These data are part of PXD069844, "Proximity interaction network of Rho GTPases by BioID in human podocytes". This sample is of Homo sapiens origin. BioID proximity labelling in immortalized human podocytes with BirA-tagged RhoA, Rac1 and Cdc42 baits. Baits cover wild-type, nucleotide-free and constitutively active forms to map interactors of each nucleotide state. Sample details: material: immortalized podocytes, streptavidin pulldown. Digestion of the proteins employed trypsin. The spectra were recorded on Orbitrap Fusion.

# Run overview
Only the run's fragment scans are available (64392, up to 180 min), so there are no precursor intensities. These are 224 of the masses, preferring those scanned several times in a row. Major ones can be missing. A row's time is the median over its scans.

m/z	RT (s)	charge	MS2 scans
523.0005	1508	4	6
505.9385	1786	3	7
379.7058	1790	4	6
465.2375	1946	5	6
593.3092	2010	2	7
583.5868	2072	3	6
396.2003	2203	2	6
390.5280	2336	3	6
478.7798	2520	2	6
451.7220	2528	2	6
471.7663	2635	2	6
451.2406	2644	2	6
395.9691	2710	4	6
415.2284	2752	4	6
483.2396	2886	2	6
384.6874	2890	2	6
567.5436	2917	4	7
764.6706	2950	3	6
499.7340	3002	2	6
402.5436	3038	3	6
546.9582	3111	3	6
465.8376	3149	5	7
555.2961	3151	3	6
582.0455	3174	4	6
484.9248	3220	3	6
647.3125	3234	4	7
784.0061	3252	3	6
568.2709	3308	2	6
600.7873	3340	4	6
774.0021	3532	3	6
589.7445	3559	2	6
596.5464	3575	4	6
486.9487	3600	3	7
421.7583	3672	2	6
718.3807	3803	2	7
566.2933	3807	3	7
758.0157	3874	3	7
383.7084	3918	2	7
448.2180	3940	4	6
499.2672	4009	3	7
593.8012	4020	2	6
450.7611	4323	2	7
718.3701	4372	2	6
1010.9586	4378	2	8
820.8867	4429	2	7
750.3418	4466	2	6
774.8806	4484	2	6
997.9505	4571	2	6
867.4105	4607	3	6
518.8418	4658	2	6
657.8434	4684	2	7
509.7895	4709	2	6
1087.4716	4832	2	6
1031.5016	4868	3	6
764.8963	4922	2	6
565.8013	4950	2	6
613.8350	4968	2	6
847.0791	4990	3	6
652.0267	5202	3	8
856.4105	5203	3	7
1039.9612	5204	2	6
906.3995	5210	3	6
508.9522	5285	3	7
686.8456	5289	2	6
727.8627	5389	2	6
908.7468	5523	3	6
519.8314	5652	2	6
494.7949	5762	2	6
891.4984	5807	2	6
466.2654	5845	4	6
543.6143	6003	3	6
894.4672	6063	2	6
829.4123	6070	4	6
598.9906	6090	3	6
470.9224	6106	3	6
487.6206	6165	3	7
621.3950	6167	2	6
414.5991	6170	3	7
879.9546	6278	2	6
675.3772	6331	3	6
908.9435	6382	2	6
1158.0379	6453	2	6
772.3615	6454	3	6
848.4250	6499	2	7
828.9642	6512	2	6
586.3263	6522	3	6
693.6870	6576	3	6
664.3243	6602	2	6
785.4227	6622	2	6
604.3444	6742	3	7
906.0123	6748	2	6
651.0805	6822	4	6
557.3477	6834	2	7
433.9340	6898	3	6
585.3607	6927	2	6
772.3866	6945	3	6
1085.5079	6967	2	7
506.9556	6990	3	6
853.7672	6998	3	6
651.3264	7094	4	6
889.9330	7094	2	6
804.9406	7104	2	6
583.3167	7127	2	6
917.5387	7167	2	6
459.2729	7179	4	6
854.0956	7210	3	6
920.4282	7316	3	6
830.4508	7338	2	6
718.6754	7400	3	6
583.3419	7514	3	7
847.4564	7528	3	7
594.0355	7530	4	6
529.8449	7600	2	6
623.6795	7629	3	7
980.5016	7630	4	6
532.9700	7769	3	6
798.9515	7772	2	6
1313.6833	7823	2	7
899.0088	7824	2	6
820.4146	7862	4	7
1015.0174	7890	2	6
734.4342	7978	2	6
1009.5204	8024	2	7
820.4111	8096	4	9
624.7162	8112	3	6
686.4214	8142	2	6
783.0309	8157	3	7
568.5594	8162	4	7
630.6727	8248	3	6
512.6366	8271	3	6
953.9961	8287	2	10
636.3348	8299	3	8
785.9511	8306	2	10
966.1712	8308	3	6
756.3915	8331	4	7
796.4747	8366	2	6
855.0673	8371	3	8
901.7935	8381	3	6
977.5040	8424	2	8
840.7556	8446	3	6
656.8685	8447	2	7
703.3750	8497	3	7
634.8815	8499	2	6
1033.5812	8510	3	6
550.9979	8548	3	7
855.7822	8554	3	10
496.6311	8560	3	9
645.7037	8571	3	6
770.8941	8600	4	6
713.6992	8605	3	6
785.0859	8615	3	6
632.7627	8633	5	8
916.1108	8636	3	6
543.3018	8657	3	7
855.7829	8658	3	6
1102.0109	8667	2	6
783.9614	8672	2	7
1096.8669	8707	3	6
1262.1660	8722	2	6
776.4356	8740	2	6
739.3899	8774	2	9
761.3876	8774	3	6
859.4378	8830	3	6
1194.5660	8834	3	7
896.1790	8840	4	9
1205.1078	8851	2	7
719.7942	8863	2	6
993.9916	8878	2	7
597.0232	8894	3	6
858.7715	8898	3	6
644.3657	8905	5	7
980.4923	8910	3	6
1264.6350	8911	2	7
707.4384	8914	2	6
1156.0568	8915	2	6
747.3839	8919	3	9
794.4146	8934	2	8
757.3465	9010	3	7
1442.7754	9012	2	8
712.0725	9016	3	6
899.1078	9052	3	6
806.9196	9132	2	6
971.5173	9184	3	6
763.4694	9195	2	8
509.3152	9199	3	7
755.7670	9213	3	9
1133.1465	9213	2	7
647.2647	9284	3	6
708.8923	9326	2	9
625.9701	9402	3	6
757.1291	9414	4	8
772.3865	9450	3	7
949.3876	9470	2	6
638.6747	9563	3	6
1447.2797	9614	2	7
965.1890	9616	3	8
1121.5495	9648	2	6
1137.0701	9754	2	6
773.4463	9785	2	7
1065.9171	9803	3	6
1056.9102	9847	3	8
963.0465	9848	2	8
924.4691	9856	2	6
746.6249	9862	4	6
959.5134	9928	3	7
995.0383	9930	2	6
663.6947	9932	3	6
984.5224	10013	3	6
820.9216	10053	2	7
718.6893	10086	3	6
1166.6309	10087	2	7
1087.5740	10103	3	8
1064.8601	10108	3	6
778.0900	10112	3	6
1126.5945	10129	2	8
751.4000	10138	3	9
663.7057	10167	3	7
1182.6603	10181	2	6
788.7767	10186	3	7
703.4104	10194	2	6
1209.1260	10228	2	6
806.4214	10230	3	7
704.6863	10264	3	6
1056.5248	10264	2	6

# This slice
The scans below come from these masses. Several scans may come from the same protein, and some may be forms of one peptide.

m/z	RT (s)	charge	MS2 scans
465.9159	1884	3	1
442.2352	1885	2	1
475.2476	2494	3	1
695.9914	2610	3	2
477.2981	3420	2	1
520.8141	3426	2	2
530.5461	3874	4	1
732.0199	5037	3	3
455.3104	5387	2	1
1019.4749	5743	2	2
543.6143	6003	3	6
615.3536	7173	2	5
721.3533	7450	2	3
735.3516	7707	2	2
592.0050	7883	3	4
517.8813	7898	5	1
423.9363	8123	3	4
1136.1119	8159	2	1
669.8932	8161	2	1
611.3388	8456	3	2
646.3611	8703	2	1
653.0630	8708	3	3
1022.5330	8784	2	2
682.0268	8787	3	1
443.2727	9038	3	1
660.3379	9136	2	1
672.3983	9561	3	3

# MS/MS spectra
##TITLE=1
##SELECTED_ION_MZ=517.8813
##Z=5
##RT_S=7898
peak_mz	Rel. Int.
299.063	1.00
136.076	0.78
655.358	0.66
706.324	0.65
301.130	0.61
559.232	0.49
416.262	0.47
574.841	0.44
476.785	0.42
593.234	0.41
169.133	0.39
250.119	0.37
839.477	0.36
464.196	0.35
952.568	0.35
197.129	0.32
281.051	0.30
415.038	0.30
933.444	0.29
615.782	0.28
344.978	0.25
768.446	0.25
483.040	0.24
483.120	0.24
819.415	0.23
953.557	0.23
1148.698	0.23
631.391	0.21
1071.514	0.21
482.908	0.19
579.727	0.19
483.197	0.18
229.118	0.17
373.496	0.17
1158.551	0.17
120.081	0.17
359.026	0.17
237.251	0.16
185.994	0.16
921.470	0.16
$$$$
Ions assigned:
655.358,y5
768.446,y6 +I
839.477,y7 +A
952.568,y8 +L
476.785,y8 2+
1148.698,y10 +PV
574.841,y10 2+
631.391,y11 2+ +L
301.130,b2 +YH
464.196,b3 +Y
593.234,b4 +E
706.324,b5 +L
819.415,b6 +L
933.444,b7 +N
169.133,int. PV-CO
197.129,int. PV
229.118,int. ID
136.076,imm. Y
Top hit: YHYELLNYIDLPVLAIHGK[+58.0055]QK
Conf.: tentative
Also possible: YHYELLNYIDLPVLAIHGKQK[+58.0055] [speculative]
These differ only in where the modification sits.

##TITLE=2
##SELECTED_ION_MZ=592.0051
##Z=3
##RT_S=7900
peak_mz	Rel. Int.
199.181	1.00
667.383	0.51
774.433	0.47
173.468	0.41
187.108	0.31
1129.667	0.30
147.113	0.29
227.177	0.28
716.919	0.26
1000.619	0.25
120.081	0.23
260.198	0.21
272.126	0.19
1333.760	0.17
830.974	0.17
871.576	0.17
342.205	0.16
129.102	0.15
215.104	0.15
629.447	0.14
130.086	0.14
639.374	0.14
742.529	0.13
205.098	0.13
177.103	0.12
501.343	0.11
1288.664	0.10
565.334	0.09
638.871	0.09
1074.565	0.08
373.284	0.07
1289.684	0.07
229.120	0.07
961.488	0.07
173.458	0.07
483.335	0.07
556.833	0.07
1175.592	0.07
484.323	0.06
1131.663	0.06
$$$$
Ions assigned:
147.113,y1 +K
260.198,y2 +I
373.284,y3 +I
501.343,y4 +Q
629.447,y5 +K
742.529,y6 +L
871.576,y7 +E
1000.619,y8 +E
1129.667,y9 +E
565.334,y9 2+
638.871,y10 2+ +F
1333.760,y11 +G
667.383,y11 2+
716.919,y12 2+ +V
774.433,y13 2+ +D
830.974,y14 2+ +L
227.177,b2 +IL
342.205,b3 +D
130.086,y1-NH3
483.335,y4-H2O
484.323,y4-NH3
199.181,a2
215.104,int. DV
229.120,int. LD
272.126,int. DVG
120.081,imm. F
Top hit: ILDVGFEEELKQIIK
Conf.: firm

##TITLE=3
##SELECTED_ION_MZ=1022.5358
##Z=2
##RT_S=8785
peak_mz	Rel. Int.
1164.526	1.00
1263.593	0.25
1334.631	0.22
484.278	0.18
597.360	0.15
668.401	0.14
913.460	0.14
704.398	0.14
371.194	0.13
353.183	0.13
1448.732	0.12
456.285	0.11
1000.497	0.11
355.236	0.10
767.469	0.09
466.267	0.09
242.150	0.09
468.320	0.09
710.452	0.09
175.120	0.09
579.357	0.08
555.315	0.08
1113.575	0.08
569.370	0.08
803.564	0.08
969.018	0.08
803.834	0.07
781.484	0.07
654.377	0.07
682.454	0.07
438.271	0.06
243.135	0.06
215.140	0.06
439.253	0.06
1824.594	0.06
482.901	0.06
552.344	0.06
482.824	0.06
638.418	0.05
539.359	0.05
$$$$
Ions assigned:
175.120,y1 +R
704.398,y6
1164.526,y10
1263.593,y11 +V
1334.631,y12 +A
243.135,b2 +EI
371.194,b4 +AG
484.278,b5 +L
597.360,b6 +L
710.452,b7 +L
781.484,b8 +A
353.183,b4-H2O
466.267,b5-H2O
579.357,b6-H2O
215.140,a2
456.285,a5
569.370,a6
682.454,a7
242.150,int. IAG
355.236,int. IAGL
Top hit: EIAGLLLAVPSC[+58.0055]DISLTDR
Conf.: firm

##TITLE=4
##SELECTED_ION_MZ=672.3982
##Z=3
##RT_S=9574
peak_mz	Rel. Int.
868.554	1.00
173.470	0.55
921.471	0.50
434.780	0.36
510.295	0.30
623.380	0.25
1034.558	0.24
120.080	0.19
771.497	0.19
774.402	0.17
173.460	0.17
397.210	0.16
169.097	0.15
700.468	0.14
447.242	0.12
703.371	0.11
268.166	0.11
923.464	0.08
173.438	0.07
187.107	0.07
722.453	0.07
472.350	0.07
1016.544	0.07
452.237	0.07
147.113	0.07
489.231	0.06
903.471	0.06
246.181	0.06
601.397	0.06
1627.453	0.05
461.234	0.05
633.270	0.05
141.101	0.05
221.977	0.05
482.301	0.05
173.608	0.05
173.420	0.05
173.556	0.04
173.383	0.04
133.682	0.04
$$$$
Ions assigned:
147.113,y1 +K
246.181,y2 +V
472.350,y4 +LI
601.397,y5 +E
700.468,y6 +V
771.497,y7 +A
868.554,y8 +P
434.780,y8 2+
489.231,b5
703.371,b7 +TL
774.402,b8 +A
921.471,b9 +F
461.234,b9 2+
1034.558,b10 +L
903.471,b9-H2O
452.237,b9-H2O 2+
1016.544,b10-H2O
141.101,int. PA-CO
169.097,int. PA
268.166,int. PAV
397.210,int. PAVE
510.295,int. PAVEL
623.380,int. PAVELI
120.080,imm. F
Top hit: TGSGK[+58.0055]TLAFLIPAVELIVK
Conf.: fair

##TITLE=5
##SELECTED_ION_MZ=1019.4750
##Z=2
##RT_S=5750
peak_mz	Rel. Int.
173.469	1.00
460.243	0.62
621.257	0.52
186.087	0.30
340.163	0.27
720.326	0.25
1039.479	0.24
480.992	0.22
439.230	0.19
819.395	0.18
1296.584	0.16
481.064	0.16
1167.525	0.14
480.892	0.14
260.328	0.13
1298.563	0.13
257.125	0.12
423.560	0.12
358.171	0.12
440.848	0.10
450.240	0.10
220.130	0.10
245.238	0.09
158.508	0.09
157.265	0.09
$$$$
Ions assigned:
460.243,y4
621.257,y5 +C[+58.0055]
720.326,y6 +V
819.395,y7 +V
1039.479,y9 +GY
1167.525,y10 +Q
1296.584,y11 +E
186.087,b2 +AN
257.125,b3 +A
358.171,b4 +T
340.163,b4-H2O
439.230,b5-H2O
Top hit: ANATVDGLEQGYVVC[+58.0055]PSEK
Conf.: firm

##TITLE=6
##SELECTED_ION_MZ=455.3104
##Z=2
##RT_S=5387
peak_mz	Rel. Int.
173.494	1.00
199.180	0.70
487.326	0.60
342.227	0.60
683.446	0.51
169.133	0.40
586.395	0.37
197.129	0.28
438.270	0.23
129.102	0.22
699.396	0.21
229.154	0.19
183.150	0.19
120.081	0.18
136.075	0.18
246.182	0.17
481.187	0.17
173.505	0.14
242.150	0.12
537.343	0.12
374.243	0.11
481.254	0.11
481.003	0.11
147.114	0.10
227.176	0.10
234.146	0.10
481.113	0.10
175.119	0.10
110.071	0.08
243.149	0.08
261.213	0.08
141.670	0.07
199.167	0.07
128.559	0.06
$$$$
Ions assigned:
147.114,y1 +K
246.182,y2 +V
374.243,y3 +Q
487.326,y4 +L
586.395,y5 +V
683.446,y6 +P
342.227,y6 2+
227.176,b2 +LI
129.102,y1-H2O
229.154,y2-NH3
199.180,a2
169.133,int. PV-CO
197.129,int. PV
242.150,int. LQ
438.270,int. PVLQ
537.343,int. PVLQV
Top hit: LIPVLQVK
Conf.: good

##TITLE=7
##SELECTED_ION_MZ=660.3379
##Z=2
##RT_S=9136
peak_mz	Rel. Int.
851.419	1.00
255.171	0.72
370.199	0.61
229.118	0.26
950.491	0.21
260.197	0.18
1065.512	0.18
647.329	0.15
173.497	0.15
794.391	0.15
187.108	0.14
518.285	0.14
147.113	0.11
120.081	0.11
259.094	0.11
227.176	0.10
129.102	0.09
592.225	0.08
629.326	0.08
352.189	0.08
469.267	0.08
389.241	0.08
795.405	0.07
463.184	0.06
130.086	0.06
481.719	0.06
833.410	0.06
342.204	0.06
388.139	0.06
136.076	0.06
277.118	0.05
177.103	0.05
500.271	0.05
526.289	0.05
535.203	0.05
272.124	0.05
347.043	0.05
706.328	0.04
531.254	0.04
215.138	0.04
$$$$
Ions assigned:
147.113,y1 +K
260.197,y2 +L
389.241,y3 +E
518.285,y4 +E
647.329,y5 +E
794.391,y6 +F
851.419,y7 +G
950.491,y8 +V
1065.512,y9 +D
255.171,b2 +[+27.9949]-IL
370.199,b3 +D
469.267,b4 +V
526.289,b5 +G
129.102,y1-H2O
130.086,y1-NH3
500.271,y4-H2O
833.410,y7-H2O
352.189,b3-H2O
227.176,a2
342.204,a3
229.118,int. LD
259.094,int. EE
272.124,int. DVG
277.118,int. FE
388.139,int. EEE
463.184,int. GFEE
535.203,int. FEEE
120.081,imm. F
Top hit: [+27.9949]-ILDVGFEEELK
Conf.: good

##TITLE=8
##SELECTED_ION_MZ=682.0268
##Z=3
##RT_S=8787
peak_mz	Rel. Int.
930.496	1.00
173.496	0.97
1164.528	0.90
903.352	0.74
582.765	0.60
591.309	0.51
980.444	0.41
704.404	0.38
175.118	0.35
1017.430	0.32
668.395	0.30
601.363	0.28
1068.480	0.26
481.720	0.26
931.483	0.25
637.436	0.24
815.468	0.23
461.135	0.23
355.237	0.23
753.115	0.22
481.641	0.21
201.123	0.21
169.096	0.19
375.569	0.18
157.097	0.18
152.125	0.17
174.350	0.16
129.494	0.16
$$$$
Same neutral mass as scan 3, at another charge and at about the same time. Shared peaks include scan 3's y1, y6 and y10.
Ions assigned:
175.118,y1 +R
591.309,y5
704.404,y6 +I
980.444,y8 +C[+58.0055]D
1164.528,y10 +PS
582.765,y10 2+
481.720,y8-H2O 2+
355.237,int. IAGL
461.135,int. PSC[+58.0055]D
Top hit: EIAGLLLAVPSC[+58.0055]DISLTDR
Conf.: good

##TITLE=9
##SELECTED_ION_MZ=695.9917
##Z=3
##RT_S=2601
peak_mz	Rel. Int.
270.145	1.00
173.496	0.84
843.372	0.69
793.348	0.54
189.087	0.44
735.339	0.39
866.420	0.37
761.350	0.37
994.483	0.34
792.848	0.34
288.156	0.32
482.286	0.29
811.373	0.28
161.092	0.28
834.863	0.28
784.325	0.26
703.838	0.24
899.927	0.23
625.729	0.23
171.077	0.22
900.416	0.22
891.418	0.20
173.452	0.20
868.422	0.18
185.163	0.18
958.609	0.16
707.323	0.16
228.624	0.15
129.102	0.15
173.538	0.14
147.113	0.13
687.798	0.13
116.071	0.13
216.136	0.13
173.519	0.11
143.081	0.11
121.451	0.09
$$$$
Ions assigned:
147.113,y1 +K
866.420,y8
994.483,y9 +Q
735.339,y14 2+
792.848,y15 2+ +N[+0.9840]
843.372,y16 2+ +T
189.087,b2 +ST
288.156,b3 +V
129.102,y1-H2O
784.325,y15-NH3 2+
811.373,y16-CH4SO 2+
834.863,y16-NH3 2+
171.077,b2-H2O
270.145,b3-H2O
161.092,a2
143.081,int. AA
216.136,int. SK
793.348,y15 2+ M+1
Top hit: STVLTN[+0.9840]GEAAM[+15.9949]QSSNSESKK
Conf.: good

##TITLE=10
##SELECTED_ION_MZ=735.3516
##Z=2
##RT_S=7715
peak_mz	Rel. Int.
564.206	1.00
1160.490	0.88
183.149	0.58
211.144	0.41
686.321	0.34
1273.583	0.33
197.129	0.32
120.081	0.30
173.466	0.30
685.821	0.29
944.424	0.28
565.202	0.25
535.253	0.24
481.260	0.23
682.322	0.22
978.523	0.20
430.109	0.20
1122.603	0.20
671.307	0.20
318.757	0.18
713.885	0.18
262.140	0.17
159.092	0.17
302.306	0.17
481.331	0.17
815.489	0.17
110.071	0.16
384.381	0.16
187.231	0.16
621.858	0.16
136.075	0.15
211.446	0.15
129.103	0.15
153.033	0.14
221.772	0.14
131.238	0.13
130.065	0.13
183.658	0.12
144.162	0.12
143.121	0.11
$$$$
Ions assigned:
262.140,y2 +S[+27.9949]K
535.253,y4 +SW
682.322,y5 +F
944.424,y7 +FD
1160.490,y9 +SE
1273.583,y10 +L
685.821,y11 2+ +P
197.129,b2 +VP
129.103,y1-H2O
120.081,imm. F
159.092,imm. W
686.321,y11 2+ M+1
Top hit: VPLSEFDFSWS[+27.9949]K
Conf.: good

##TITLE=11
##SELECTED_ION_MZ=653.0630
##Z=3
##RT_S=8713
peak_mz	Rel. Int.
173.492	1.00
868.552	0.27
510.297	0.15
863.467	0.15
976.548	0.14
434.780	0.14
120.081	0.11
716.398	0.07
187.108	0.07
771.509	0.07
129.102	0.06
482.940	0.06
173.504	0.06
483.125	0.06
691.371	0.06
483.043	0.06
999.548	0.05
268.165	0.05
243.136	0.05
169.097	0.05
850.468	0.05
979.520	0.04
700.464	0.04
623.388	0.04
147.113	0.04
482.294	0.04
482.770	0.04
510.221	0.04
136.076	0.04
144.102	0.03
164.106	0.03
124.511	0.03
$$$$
Ions assigned:
147.113,y1 +K
700.464,y6
771.509,y7 +A
868.552,y8 +P
434.780,y8 2+
716.398,b8
863.467,b9 +F
976.548,b10 +L
129.102,y1-H2O
268.165,int. PAV
510.297,int. PAVEL
120.081,imm. F
Top hit: TGSGKTLAFLIPAVELIVK
Conf.: good

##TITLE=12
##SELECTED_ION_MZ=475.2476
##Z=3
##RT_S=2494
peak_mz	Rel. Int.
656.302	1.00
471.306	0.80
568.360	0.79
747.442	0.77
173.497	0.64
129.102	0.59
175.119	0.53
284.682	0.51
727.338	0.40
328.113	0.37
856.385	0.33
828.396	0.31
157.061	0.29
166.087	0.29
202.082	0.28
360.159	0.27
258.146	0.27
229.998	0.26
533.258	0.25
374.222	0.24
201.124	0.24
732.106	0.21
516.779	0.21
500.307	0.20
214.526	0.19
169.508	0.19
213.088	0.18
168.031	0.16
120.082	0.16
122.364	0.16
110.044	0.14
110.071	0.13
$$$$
Ions assigned:
175.119,y1 +R
471.306,y4 +PAK
568.360,y5 +P
284.682,y5 2+
656.302,b5
727.338,b6 +A
856.385,b7 +E
Top hit: [+27.9949]-RNEIDAEPPAKR
Conf.: speculative

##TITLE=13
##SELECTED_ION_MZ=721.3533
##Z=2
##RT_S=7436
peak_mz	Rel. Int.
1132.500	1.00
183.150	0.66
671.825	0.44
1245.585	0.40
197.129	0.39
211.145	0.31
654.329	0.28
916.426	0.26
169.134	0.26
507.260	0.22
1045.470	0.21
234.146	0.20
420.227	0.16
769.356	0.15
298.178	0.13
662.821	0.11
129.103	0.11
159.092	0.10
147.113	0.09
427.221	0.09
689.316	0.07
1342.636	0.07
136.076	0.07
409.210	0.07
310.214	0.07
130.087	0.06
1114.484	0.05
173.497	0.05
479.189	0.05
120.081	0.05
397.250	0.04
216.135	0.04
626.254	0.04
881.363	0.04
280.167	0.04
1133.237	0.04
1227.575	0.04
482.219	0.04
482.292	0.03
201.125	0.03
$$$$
Relative to scan 10, the neutral mass is about 28.00 Da lighter. The peaks in common include that scan's b2. Moved by the same mass: that scan's y2 to 234.146, y4 to 507.260, y5 to 654.329, y7 to 916.426, y9 to 1132.500.
Ions assigned:
147.113,y1 +K
234.146,y2 +S
420.227,y3 +W
507.260,y4 +S
654.329,y5 +F
769.356,y6 +D
916.426,y7 +F
1045.470,y8 +E
1132.500,y9 +S
1245.585,y10 +L
1342.636,y11 +P
671.825,y11 2+
197.129,b2 +VP
310.214,b3 +L
397.250,b4 +S
129.103,y1-H2O
130.087,y1-NH3
216.135,y2-H2O
1114.484,y9-H2O
1227.575,y10-H2O
662.821,y11-H2O 2+
169.134,a2
183.150,int. PL-CO
201.125,int. LS
211.145,int. PL
280.167,int. PLS-H2O
298.178,int. PLS
427.221,int. PLSE
689.316,int. PLSEFD
120.081,imm. F
159.092,imm. W
Top hit: VPLSEFDFSWSK
Conf.: firm

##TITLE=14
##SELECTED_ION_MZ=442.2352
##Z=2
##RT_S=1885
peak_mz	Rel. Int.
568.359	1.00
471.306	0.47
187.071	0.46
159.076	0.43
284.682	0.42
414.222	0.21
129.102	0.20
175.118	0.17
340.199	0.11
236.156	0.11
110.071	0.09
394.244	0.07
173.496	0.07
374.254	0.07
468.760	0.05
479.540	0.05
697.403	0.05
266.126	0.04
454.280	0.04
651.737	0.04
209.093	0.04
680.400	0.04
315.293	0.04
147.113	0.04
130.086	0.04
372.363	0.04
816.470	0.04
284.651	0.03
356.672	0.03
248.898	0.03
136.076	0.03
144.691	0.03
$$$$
Ions assigned:
175.118,y1 +R
374.254,y3 +AK
471.306,y4 +P
236.156,y4 2+
568.359,y5 +P
284.682,y5 2+
697.403,y6 +E
187.071,b2 +DA
454.280,y4-NH3
340.199,y6-H2O 2+
159.076,a2
394.244,int. PPAK
Top hit: DAEPPAKR
Conf.: firm

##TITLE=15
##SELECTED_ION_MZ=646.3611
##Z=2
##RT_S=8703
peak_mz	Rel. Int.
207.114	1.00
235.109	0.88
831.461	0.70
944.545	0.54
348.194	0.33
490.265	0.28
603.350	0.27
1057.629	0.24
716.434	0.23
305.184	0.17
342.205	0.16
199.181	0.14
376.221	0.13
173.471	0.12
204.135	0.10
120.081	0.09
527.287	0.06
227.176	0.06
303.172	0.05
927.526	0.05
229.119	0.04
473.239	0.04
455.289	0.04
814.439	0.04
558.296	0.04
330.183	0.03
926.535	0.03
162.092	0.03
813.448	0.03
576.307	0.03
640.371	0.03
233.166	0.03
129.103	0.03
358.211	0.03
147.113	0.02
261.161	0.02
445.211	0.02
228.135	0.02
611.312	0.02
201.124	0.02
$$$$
Ions assigned:
147.113,y1 +K
204.135,y2 +G
305.184,y3 +T
376.221,y4 +A
490.265,y5 +N
603.350,y6 +L
716.434,y7 +L
831.461,y8 +D
944.545,y9 +L
1057.629,y10 +L
235.109,b2 +SF
348.194,b3 +L
576.307,b5 +LD
129.103,y1-H2O
358.211,y4-H2O
473.239,y5-NH3
813.448,y8-H2O
814.439,y8-NH3
926.535,y9-H2O
927.526,y9-NH3
330.183,b3-H2O
558.296,b5-H2O
207.114,a2
199.181,int. LL-CO
201.124,int. LD-CO
227.176,int. LL
228.135,int. LN
229.119,int. LD
233.166,int. FL-CO
261.161,int. FL
342.205,int. LLD
455.289,int. LLDL
120.081,imm. F
Top hit: SFLLDLLNATGK
Conf.: good

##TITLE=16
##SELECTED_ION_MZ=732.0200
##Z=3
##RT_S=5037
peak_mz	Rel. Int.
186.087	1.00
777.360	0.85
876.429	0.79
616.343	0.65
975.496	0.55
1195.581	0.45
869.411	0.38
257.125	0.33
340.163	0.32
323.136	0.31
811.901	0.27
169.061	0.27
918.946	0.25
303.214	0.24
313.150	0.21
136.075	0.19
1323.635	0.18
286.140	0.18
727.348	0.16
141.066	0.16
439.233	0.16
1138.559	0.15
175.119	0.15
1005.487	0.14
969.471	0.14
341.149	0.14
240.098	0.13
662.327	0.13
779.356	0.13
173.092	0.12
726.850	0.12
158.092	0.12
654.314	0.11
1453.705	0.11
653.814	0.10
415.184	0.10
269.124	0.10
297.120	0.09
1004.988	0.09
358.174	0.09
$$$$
Compared with scan 5, the neutral mass is about 156.10 Da heavier. Recurring here: scan 5's b2, b3 and b4. Moved by the same mass: scan 5's y4 to 616.343 (y5 here), y5 to 777.360 (y6 here), y6 to 876.429 (y7 here), y7 to 975.496 (y8 here), y9 to 1195.581 (y10 here).
Ions assigned:
175.119,y1 +R
303.214,y2 +K
616.343,y5 +PSE
777.360,y6 +C[+58.0055]
876.429,y7 +V
975.496,y8 +V
1138.559,y9 +Y
1195.581,y10 +G
1323.635,y11 +Q
662.327,y11 2+
726.850,y12 2+ +E
811.901,y14 2+ +GL
869.411,y15 2+ +D
918.946,y16 2+ +V
969.471,y17 2+ +T
1004.988,y18 2+ +A
186.087,b2 +AN
257.125,b3 +A
358.174,b4 +T
653.814,y11-NH3 2+
169.061,b2-NH3
240.098,b3-NH3
340.163,b4-H2O
341.149,b4-NH3
439.233,b5-H2O
158.092,a2
173.092,int. AT
286.140,int. DGL
415.184,int. DGLE
136.075,imm. Y
654.314,y11-NH3 2+ M+1
727.348,y12 2+ M+1
1005.487,y18 2+ M+1
Top hit: ANATVDGLEQGYVVC[+58.0055]PSEKR
Conf.: firm

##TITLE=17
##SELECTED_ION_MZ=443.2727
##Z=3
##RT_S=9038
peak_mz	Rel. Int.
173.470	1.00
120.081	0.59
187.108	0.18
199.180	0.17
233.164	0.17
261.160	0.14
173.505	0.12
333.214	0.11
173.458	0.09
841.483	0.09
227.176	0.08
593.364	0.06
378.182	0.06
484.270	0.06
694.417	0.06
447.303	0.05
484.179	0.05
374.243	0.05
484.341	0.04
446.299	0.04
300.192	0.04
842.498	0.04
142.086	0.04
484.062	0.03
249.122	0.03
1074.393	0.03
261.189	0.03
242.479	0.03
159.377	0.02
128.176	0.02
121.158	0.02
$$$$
Ions assigned:
333.214,y2 +KK[+58.0055]
446.299,y3 +L
593.364,y4 +F
694.417,y5 +T
841.483,y6 +F
261.160,b2 +FL
374.243,b3 +L
187.108,y1-H2O
233.164,a2
120.081,imm. F
Top hit: FLLLFTFLKK[+58.0055]
Conf.: tentative
Also possible: FLLLFTFLK[+58.0055]K [speculative]
These differ only in where the modification sits.

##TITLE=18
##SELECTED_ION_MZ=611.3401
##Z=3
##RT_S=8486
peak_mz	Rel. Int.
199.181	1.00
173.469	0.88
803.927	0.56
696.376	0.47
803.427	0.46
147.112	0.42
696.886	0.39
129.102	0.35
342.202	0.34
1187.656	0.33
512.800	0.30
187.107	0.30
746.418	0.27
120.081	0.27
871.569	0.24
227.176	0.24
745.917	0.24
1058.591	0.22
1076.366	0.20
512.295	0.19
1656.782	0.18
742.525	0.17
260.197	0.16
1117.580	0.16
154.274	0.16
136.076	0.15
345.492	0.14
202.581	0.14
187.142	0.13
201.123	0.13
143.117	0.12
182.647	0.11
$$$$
Ions assigned: none made
Top hit: unassigned

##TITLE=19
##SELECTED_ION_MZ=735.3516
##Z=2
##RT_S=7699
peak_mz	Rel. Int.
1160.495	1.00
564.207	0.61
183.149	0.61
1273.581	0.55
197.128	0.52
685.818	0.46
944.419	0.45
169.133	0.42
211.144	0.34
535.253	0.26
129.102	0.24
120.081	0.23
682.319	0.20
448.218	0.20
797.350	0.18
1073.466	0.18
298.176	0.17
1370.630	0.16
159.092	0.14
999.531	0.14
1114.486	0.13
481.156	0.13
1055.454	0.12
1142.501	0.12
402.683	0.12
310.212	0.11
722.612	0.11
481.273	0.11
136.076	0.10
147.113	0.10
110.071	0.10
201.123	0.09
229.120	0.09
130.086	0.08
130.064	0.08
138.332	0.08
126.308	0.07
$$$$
Same precursor as scan 10 and at about the same time. Recurring here: that scan's b2, y4, y5, y7, y9, y10 and y11 2+.
Ions assigned:
147.113,y1 +K
448.218,y3 +WS[+27.9949]
535.253,y4 +S
682.319,y5 +F
797.350,y6 +D
944.419,y7 +F
1073.466,y8 +E
1160.495,y9 +S
1273.581,y10 +L
1370.630,y11 +P
685.818,y11 2+
197.128,b2 +VP
310.212,b3 +L
129.102,y1-H2O
130.086,y1-NH3
1055.454,y8-H2O
1142.501,y9-H2O
169.133,a2
183.149,int. PL-CO
201.123,int. LS
211.144,int. PL
298.176,int. PLS
120.081,imm. F
159.092,imm. W
Top hit: VPLSEFDFSWS[+27.9949]K
Conf.: good

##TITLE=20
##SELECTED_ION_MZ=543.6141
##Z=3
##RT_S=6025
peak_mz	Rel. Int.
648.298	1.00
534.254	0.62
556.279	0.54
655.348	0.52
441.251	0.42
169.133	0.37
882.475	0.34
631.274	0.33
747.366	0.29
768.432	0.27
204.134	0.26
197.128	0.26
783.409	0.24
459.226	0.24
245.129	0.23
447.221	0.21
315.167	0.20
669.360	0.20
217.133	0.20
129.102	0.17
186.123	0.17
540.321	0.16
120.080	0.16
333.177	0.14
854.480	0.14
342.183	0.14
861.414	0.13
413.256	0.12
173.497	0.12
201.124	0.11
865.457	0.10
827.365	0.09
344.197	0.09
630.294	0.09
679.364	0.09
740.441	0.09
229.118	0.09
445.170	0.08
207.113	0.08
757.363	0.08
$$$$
Ions assigned:
204.134,y2 +GK
333.177,y3 +E
447.221,y4 +N
534.254,y5 +S
648.298,y6 +N
747.366,y7 +V
861.414,y8 +N
197.128,b2 +VP
441.251,b4 +PF
540.321,b5 +V
655.348,b6 +D
768.432,b7 +L
882.475,b8 +N
129.102,y1-H2O
186.123,y2-H2O
315.167,y3-H2O
631.274,y6-NH3
865.457,b8-NH3
169.133,a2
413.256,a4
740.441,a7
854.480,a8
201.124,int. DL-CO
217.133,int. PF-CO
229.118,int. DL
245.129,int. PF
342.183,int. PPF
344.197,int. PFV
445.170,int. NSNE
459.226,int. PFVD
556.279,int. PPFVD
669.360,int. PPFVDL
120.080,imm. F
Top hit: VPPFVDLNVNSNEGK
Conf.: firm

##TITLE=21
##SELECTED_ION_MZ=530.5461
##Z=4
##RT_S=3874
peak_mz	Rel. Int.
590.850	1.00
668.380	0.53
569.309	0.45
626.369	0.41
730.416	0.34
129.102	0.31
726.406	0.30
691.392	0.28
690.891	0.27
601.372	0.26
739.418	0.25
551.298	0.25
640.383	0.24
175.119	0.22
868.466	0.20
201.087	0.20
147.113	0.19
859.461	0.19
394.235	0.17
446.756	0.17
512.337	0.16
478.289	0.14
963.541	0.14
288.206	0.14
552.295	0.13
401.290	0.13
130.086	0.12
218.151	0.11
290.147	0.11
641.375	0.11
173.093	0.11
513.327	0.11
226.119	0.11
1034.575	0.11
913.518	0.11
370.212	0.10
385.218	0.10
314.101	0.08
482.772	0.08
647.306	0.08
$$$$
Ions assigned:
147.113,y1 +K
218.151,y2 +A
478.289,y10 2+
590.850,y12 2+ +PQ
394.235,y12 3+
626.369,y13 2+ +A
690.891,y14 2+ +E
726.406,y15 2+ +A
385.218,b3 +ERV
569.309,b5 +PS
668.380,b6 +V
739.418,b7 +A
370.212,b7 2+
868.466,b8 +E
129.102,y1-H2O
130.086,y1-NH3
859.461,y18-NH3 2+
551.298,b5-H2O
640.383,a6
173.093,int. TA
201.087,int. AE
226.119,int. PQ
691.392,y14 2+ M+1
Top hit: ERVPSVAEAPQLRPAGTAAAK
Conf.: good

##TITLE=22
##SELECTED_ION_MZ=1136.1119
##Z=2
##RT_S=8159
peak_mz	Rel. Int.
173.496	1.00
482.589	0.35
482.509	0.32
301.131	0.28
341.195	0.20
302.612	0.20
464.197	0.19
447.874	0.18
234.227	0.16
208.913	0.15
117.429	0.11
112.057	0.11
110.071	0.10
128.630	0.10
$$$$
Ions assigned:
341.195,y3 +HGK
301.131,b2 +YH
464.197,b3 +Y
110.071,imm. H
Top hit: YHYELLNYIDLPVLAIHGK
Conf.: tentative

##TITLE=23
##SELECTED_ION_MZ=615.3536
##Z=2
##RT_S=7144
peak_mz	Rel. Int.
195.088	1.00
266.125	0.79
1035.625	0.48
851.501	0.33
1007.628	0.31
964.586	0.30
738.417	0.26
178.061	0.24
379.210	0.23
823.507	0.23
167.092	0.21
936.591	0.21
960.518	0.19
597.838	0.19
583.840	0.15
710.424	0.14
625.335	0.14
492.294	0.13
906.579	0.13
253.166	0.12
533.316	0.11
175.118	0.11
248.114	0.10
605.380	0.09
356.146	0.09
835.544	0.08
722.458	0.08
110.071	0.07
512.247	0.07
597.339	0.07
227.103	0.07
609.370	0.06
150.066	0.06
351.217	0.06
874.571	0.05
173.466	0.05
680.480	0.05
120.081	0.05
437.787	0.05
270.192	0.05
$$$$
Ions assigned:
175.118,y1 +R
492.294,y4 +GFL
605.380,y5 +L
960.518,y8 +PEE
270.192,b2 +LR
625.335,b5 +PEE
738.417,b6 +L
253.166,b2-NH3
597.339,a5
710.424,a6
120.081,imm. F
Top hit: LRPEELGFLR
Conf.: fair

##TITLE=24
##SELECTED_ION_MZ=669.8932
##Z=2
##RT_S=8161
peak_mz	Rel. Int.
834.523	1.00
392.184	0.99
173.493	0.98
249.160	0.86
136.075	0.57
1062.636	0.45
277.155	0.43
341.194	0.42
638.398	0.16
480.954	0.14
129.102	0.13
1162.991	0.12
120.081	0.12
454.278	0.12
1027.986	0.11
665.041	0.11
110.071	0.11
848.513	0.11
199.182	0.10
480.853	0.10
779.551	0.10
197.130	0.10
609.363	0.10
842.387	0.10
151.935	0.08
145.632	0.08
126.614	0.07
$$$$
Ions assigned:
341.194,y3 +HGK
454.278,y4 +I
638.398,y6 +LA
834.523,y8 +PV
1062.636,y10 +DL
277.155,b2 +YI
392.184,b3 +D
129.102,y1-H2O
249.160,a2
197.130,int. PV
110.071,imm. H
136.075,imm. Y
Top hit: YIDLPVLAIHGK
Conf.: firm

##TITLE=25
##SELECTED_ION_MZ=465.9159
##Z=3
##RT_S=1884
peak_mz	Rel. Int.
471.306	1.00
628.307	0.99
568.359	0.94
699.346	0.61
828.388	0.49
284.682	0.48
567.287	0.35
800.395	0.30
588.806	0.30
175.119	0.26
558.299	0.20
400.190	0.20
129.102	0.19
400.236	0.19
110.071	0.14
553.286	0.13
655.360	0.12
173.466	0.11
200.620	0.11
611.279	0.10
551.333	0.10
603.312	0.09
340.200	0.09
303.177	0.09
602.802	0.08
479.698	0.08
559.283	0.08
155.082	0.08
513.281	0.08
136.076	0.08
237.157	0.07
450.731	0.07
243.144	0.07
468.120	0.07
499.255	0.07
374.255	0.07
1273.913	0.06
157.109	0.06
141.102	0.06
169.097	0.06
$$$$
Relative to scan 14, this peptide measures about 512.27 Da heavier. The peaks in common include scan 14's y1, y3, y4, y5 and y5 2+. Moved by the same mass: that scan's b2 to 699.346 (b6 here).
Ions assigned:
175.119,y1 +R
374.255,y3 +AK
471.306,y4 +P
568.359,y5 +P
284.682,y5 2+
513.281,b4
628.307,b5 +D
699.346,b6 +A
828.388,b7 +E
157.109,y1-H2O
551.333,y5-NH3
340.200,y6-H2O 2+
611.279,b5-NH3
602.802,b11-NH3 2+
800.395,a7
141.102,int. PA-CO
169.097,int. PA
Top hit: RNEIDAEPPAKR
Conf.: firm

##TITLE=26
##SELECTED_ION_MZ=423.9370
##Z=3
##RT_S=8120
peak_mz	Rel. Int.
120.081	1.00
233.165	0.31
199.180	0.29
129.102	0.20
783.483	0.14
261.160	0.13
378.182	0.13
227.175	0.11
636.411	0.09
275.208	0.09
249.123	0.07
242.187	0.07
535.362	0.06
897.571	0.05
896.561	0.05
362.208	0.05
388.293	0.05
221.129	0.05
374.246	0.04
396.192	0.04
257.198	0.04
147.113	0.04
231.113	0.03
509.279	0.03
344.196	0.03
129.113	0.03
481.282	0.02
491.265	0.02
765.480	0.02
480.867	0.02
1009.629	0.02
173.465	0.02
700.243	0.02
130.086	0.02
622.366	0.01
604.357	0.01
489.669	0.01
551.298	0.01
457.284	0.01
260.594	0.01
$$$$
Ions assigned:
147.113,y1 +K
275.208,y2 +K
388.293,y3 +L
535.362,y4 +F
636.411,y5 +T
783.483,y6 +F
896.561,y7 +L
261.160,b2 +FL
374.246,b3 +L
129.102,y1-H2O
130.086,y1-NH3
257.198,y2-H2O
233.165,a2
199.180,int. LL-CO
221.129,int. FT-CO
227.175,int. LL
231.113,int. FT-H2O
242.187,int. LK
249.123,int. FT
344.196,int. LFT-H2O
362.208,int. LFT
378.182,int. FTF-H2O
396.192,int. FTF
509.279,int. LFTF
120.081,imm. F
897.571,y7 M+1
Top hit: FLLLFTFLKK
Conf.: firm

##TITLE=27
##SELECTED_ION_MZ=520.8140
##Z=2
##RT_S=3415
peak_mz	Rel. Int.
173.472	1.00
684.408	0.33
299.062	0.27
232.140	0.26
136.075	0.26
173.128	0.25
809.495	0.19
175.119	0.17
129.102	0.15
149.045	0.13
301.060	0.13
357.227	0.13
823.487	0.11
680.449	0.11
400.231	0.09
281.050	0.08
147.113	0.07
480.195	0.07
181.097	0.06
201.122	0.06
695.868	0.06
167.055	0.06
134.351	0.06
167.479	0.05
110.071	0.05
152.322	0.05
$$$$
Ions assigned:
175.119,y1 +R
232.140,y2 +G
684.408,y6
201.122,b2 +SI
357.227,b3 +R
680.449,b6 +PLL
809.495,b7 +E
823.487,y7-NH3
173.128,a2
Top hit: SIRPLLEGR
Conf.: firm

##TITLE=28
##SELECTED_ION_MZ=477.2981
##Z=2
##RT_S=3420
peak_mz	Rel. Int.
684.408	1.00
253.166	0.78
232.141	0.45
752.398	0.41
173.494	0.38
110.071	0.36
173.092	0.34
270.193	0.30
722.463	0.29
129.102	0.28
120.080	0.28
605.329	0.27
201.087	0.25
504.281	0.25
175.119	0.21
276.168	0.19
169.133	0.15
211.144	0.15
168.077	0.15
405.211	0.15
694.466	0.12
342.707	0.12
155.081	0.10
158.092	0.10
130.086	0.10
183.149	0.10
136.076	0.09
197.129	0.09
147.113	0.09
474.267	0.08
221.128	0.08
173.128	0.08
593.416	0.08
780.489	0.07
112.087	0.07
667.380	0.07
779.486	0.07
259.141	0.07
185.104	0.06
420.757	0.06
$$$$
Compared with scan 27, the neutral mass is about 87.03 Da lighter. Shared peaks include that scan's y1, y2 and y6. Moved by the same mass: scan 27's b3 to 270.193 (b2 here), b6 to 593.416 (b5 here), b7 to 722.463 (b6 here).
Ions assigned:
175.119,y1 +R
232.141,y2 +G
474.267,y4 +LE
684.408,y6 +PL
342.707,y6 2+
420.757,y7 2+ +R
270.193,b2 +IR
593.416,b5 +PLL
722.463,b6 +E
779.486,b7 +G
158.092,y1-NH3
667.380,y6-NH3
253.166,b2-NH3
694.466,a6
183.149,int. PL-CO
211.144,int. PL
112.087,imm. R-NH3
Top hit: IRPLLEGR
Conf.: firm

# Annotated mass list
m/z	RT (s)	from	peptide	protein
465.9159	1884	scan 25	RNEIDAEPPAKR	BRIX1
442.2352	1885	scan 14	DAEPPAKR	BRIX1
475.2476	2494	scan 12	[+27.9949]-RNEIDAEPPAKR (only a guess)	BRIX1, if the peptide is right
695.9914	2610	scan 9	STVLTN[+0.9840]GEAAM[+15.9949]QSSNSESKK	DDX18
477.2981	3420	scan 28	IRPLLEGR	DDX18
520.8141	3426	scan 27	SIRPLLEGR	DDX18
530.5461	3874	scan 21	ERVPSVAEAPQLRPAGTAAAK	KANK2
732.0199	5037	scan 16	ANATVDGLEQGYVVC[+58.0055]PSEKR	DDX18
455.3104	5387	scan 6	LIPVLQVK	KANK2
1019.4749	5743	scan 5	ANATVDGLEQGYVVC[+58.0055]PSEK	DDX18
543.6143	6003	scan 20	VPPFVDLNVNSNEGK	DDX18
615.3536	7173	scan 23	LRPEELGFLR (uncertain)	DDX18, if the peptide is right
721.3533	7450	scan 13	VPLSEFDFSWSK	DDX18
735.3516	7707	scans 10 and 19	VPLSEFDFSWS[+27.9949]K	DDX18
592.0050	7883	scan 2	ILDVGFEEELKQIIK	DDX18
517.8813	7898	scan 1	YHYELLNYIDLPVLAIHGK[+58.0055]QK (uncertain)	DDX18, if the peptide is right
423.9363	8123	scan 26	FLLLFTFLKK	DDX18
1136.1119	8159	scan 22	YHYELLNYIDLPVLAIHGK (uncertain)	DDX18, if the peptide is right
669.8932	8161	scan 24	YIDLPVLAIHGK	DDX18
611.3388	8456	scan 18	unknown	-
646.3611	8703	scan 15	SFLLDLLNATGK	DDX3X
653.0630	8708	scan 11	TGSGKTLAFLIPAVELIVK	DDX18
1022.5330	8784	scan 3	EIAGLLLAVPSC[+58.0055]DISLTDR	KANK2
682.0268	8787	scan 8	EIAGLLLAVPSC[+58.0055]DISLTDR	KANK2
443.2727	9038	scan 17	FLLLFTFLKK[+58.0055] (uncertain)	DDX18, if the peptide is right
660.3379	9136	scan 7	[+27.9949]-ILDVGFEEELK	DDX18
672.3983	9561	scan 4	TGSGK[+58.0055]TLAFLIPAVELIVK (uncertain)	DDX18, if the peptide is right

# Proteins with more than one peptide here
- Scans 2, 5, 7, 9, 10, 11, 13, 16, 19, 20, 24, 26, 27 and 28: 12 peptides of ATP-dependent RNA helicase DDX18 (DDX18, Q9NVP1). These scans cover residues 90-109, 209-217, 225-243, 338-352, 393-422, 447-458, 546-557 and 617-631 of its 670 residues. Scans 1, 4, 17, 22 and 23 may belong here too.
- Scans 3, 6, 8 and 21: 3 peptides of KN motif and ankyrin repeat domain-containing protein 2 (KANK2, Q63ZY3). These scans cover residues 208-215, 536-556 and 786-804 of its 851 residues.
- Scans 14 and 25: 2 peptides of Ribosome biogenesis protein BRX1 homolog (BRIX1, Q8TDN6). These scans cover residues 21-32 of its 353 residues. Scan 12 may belong here too.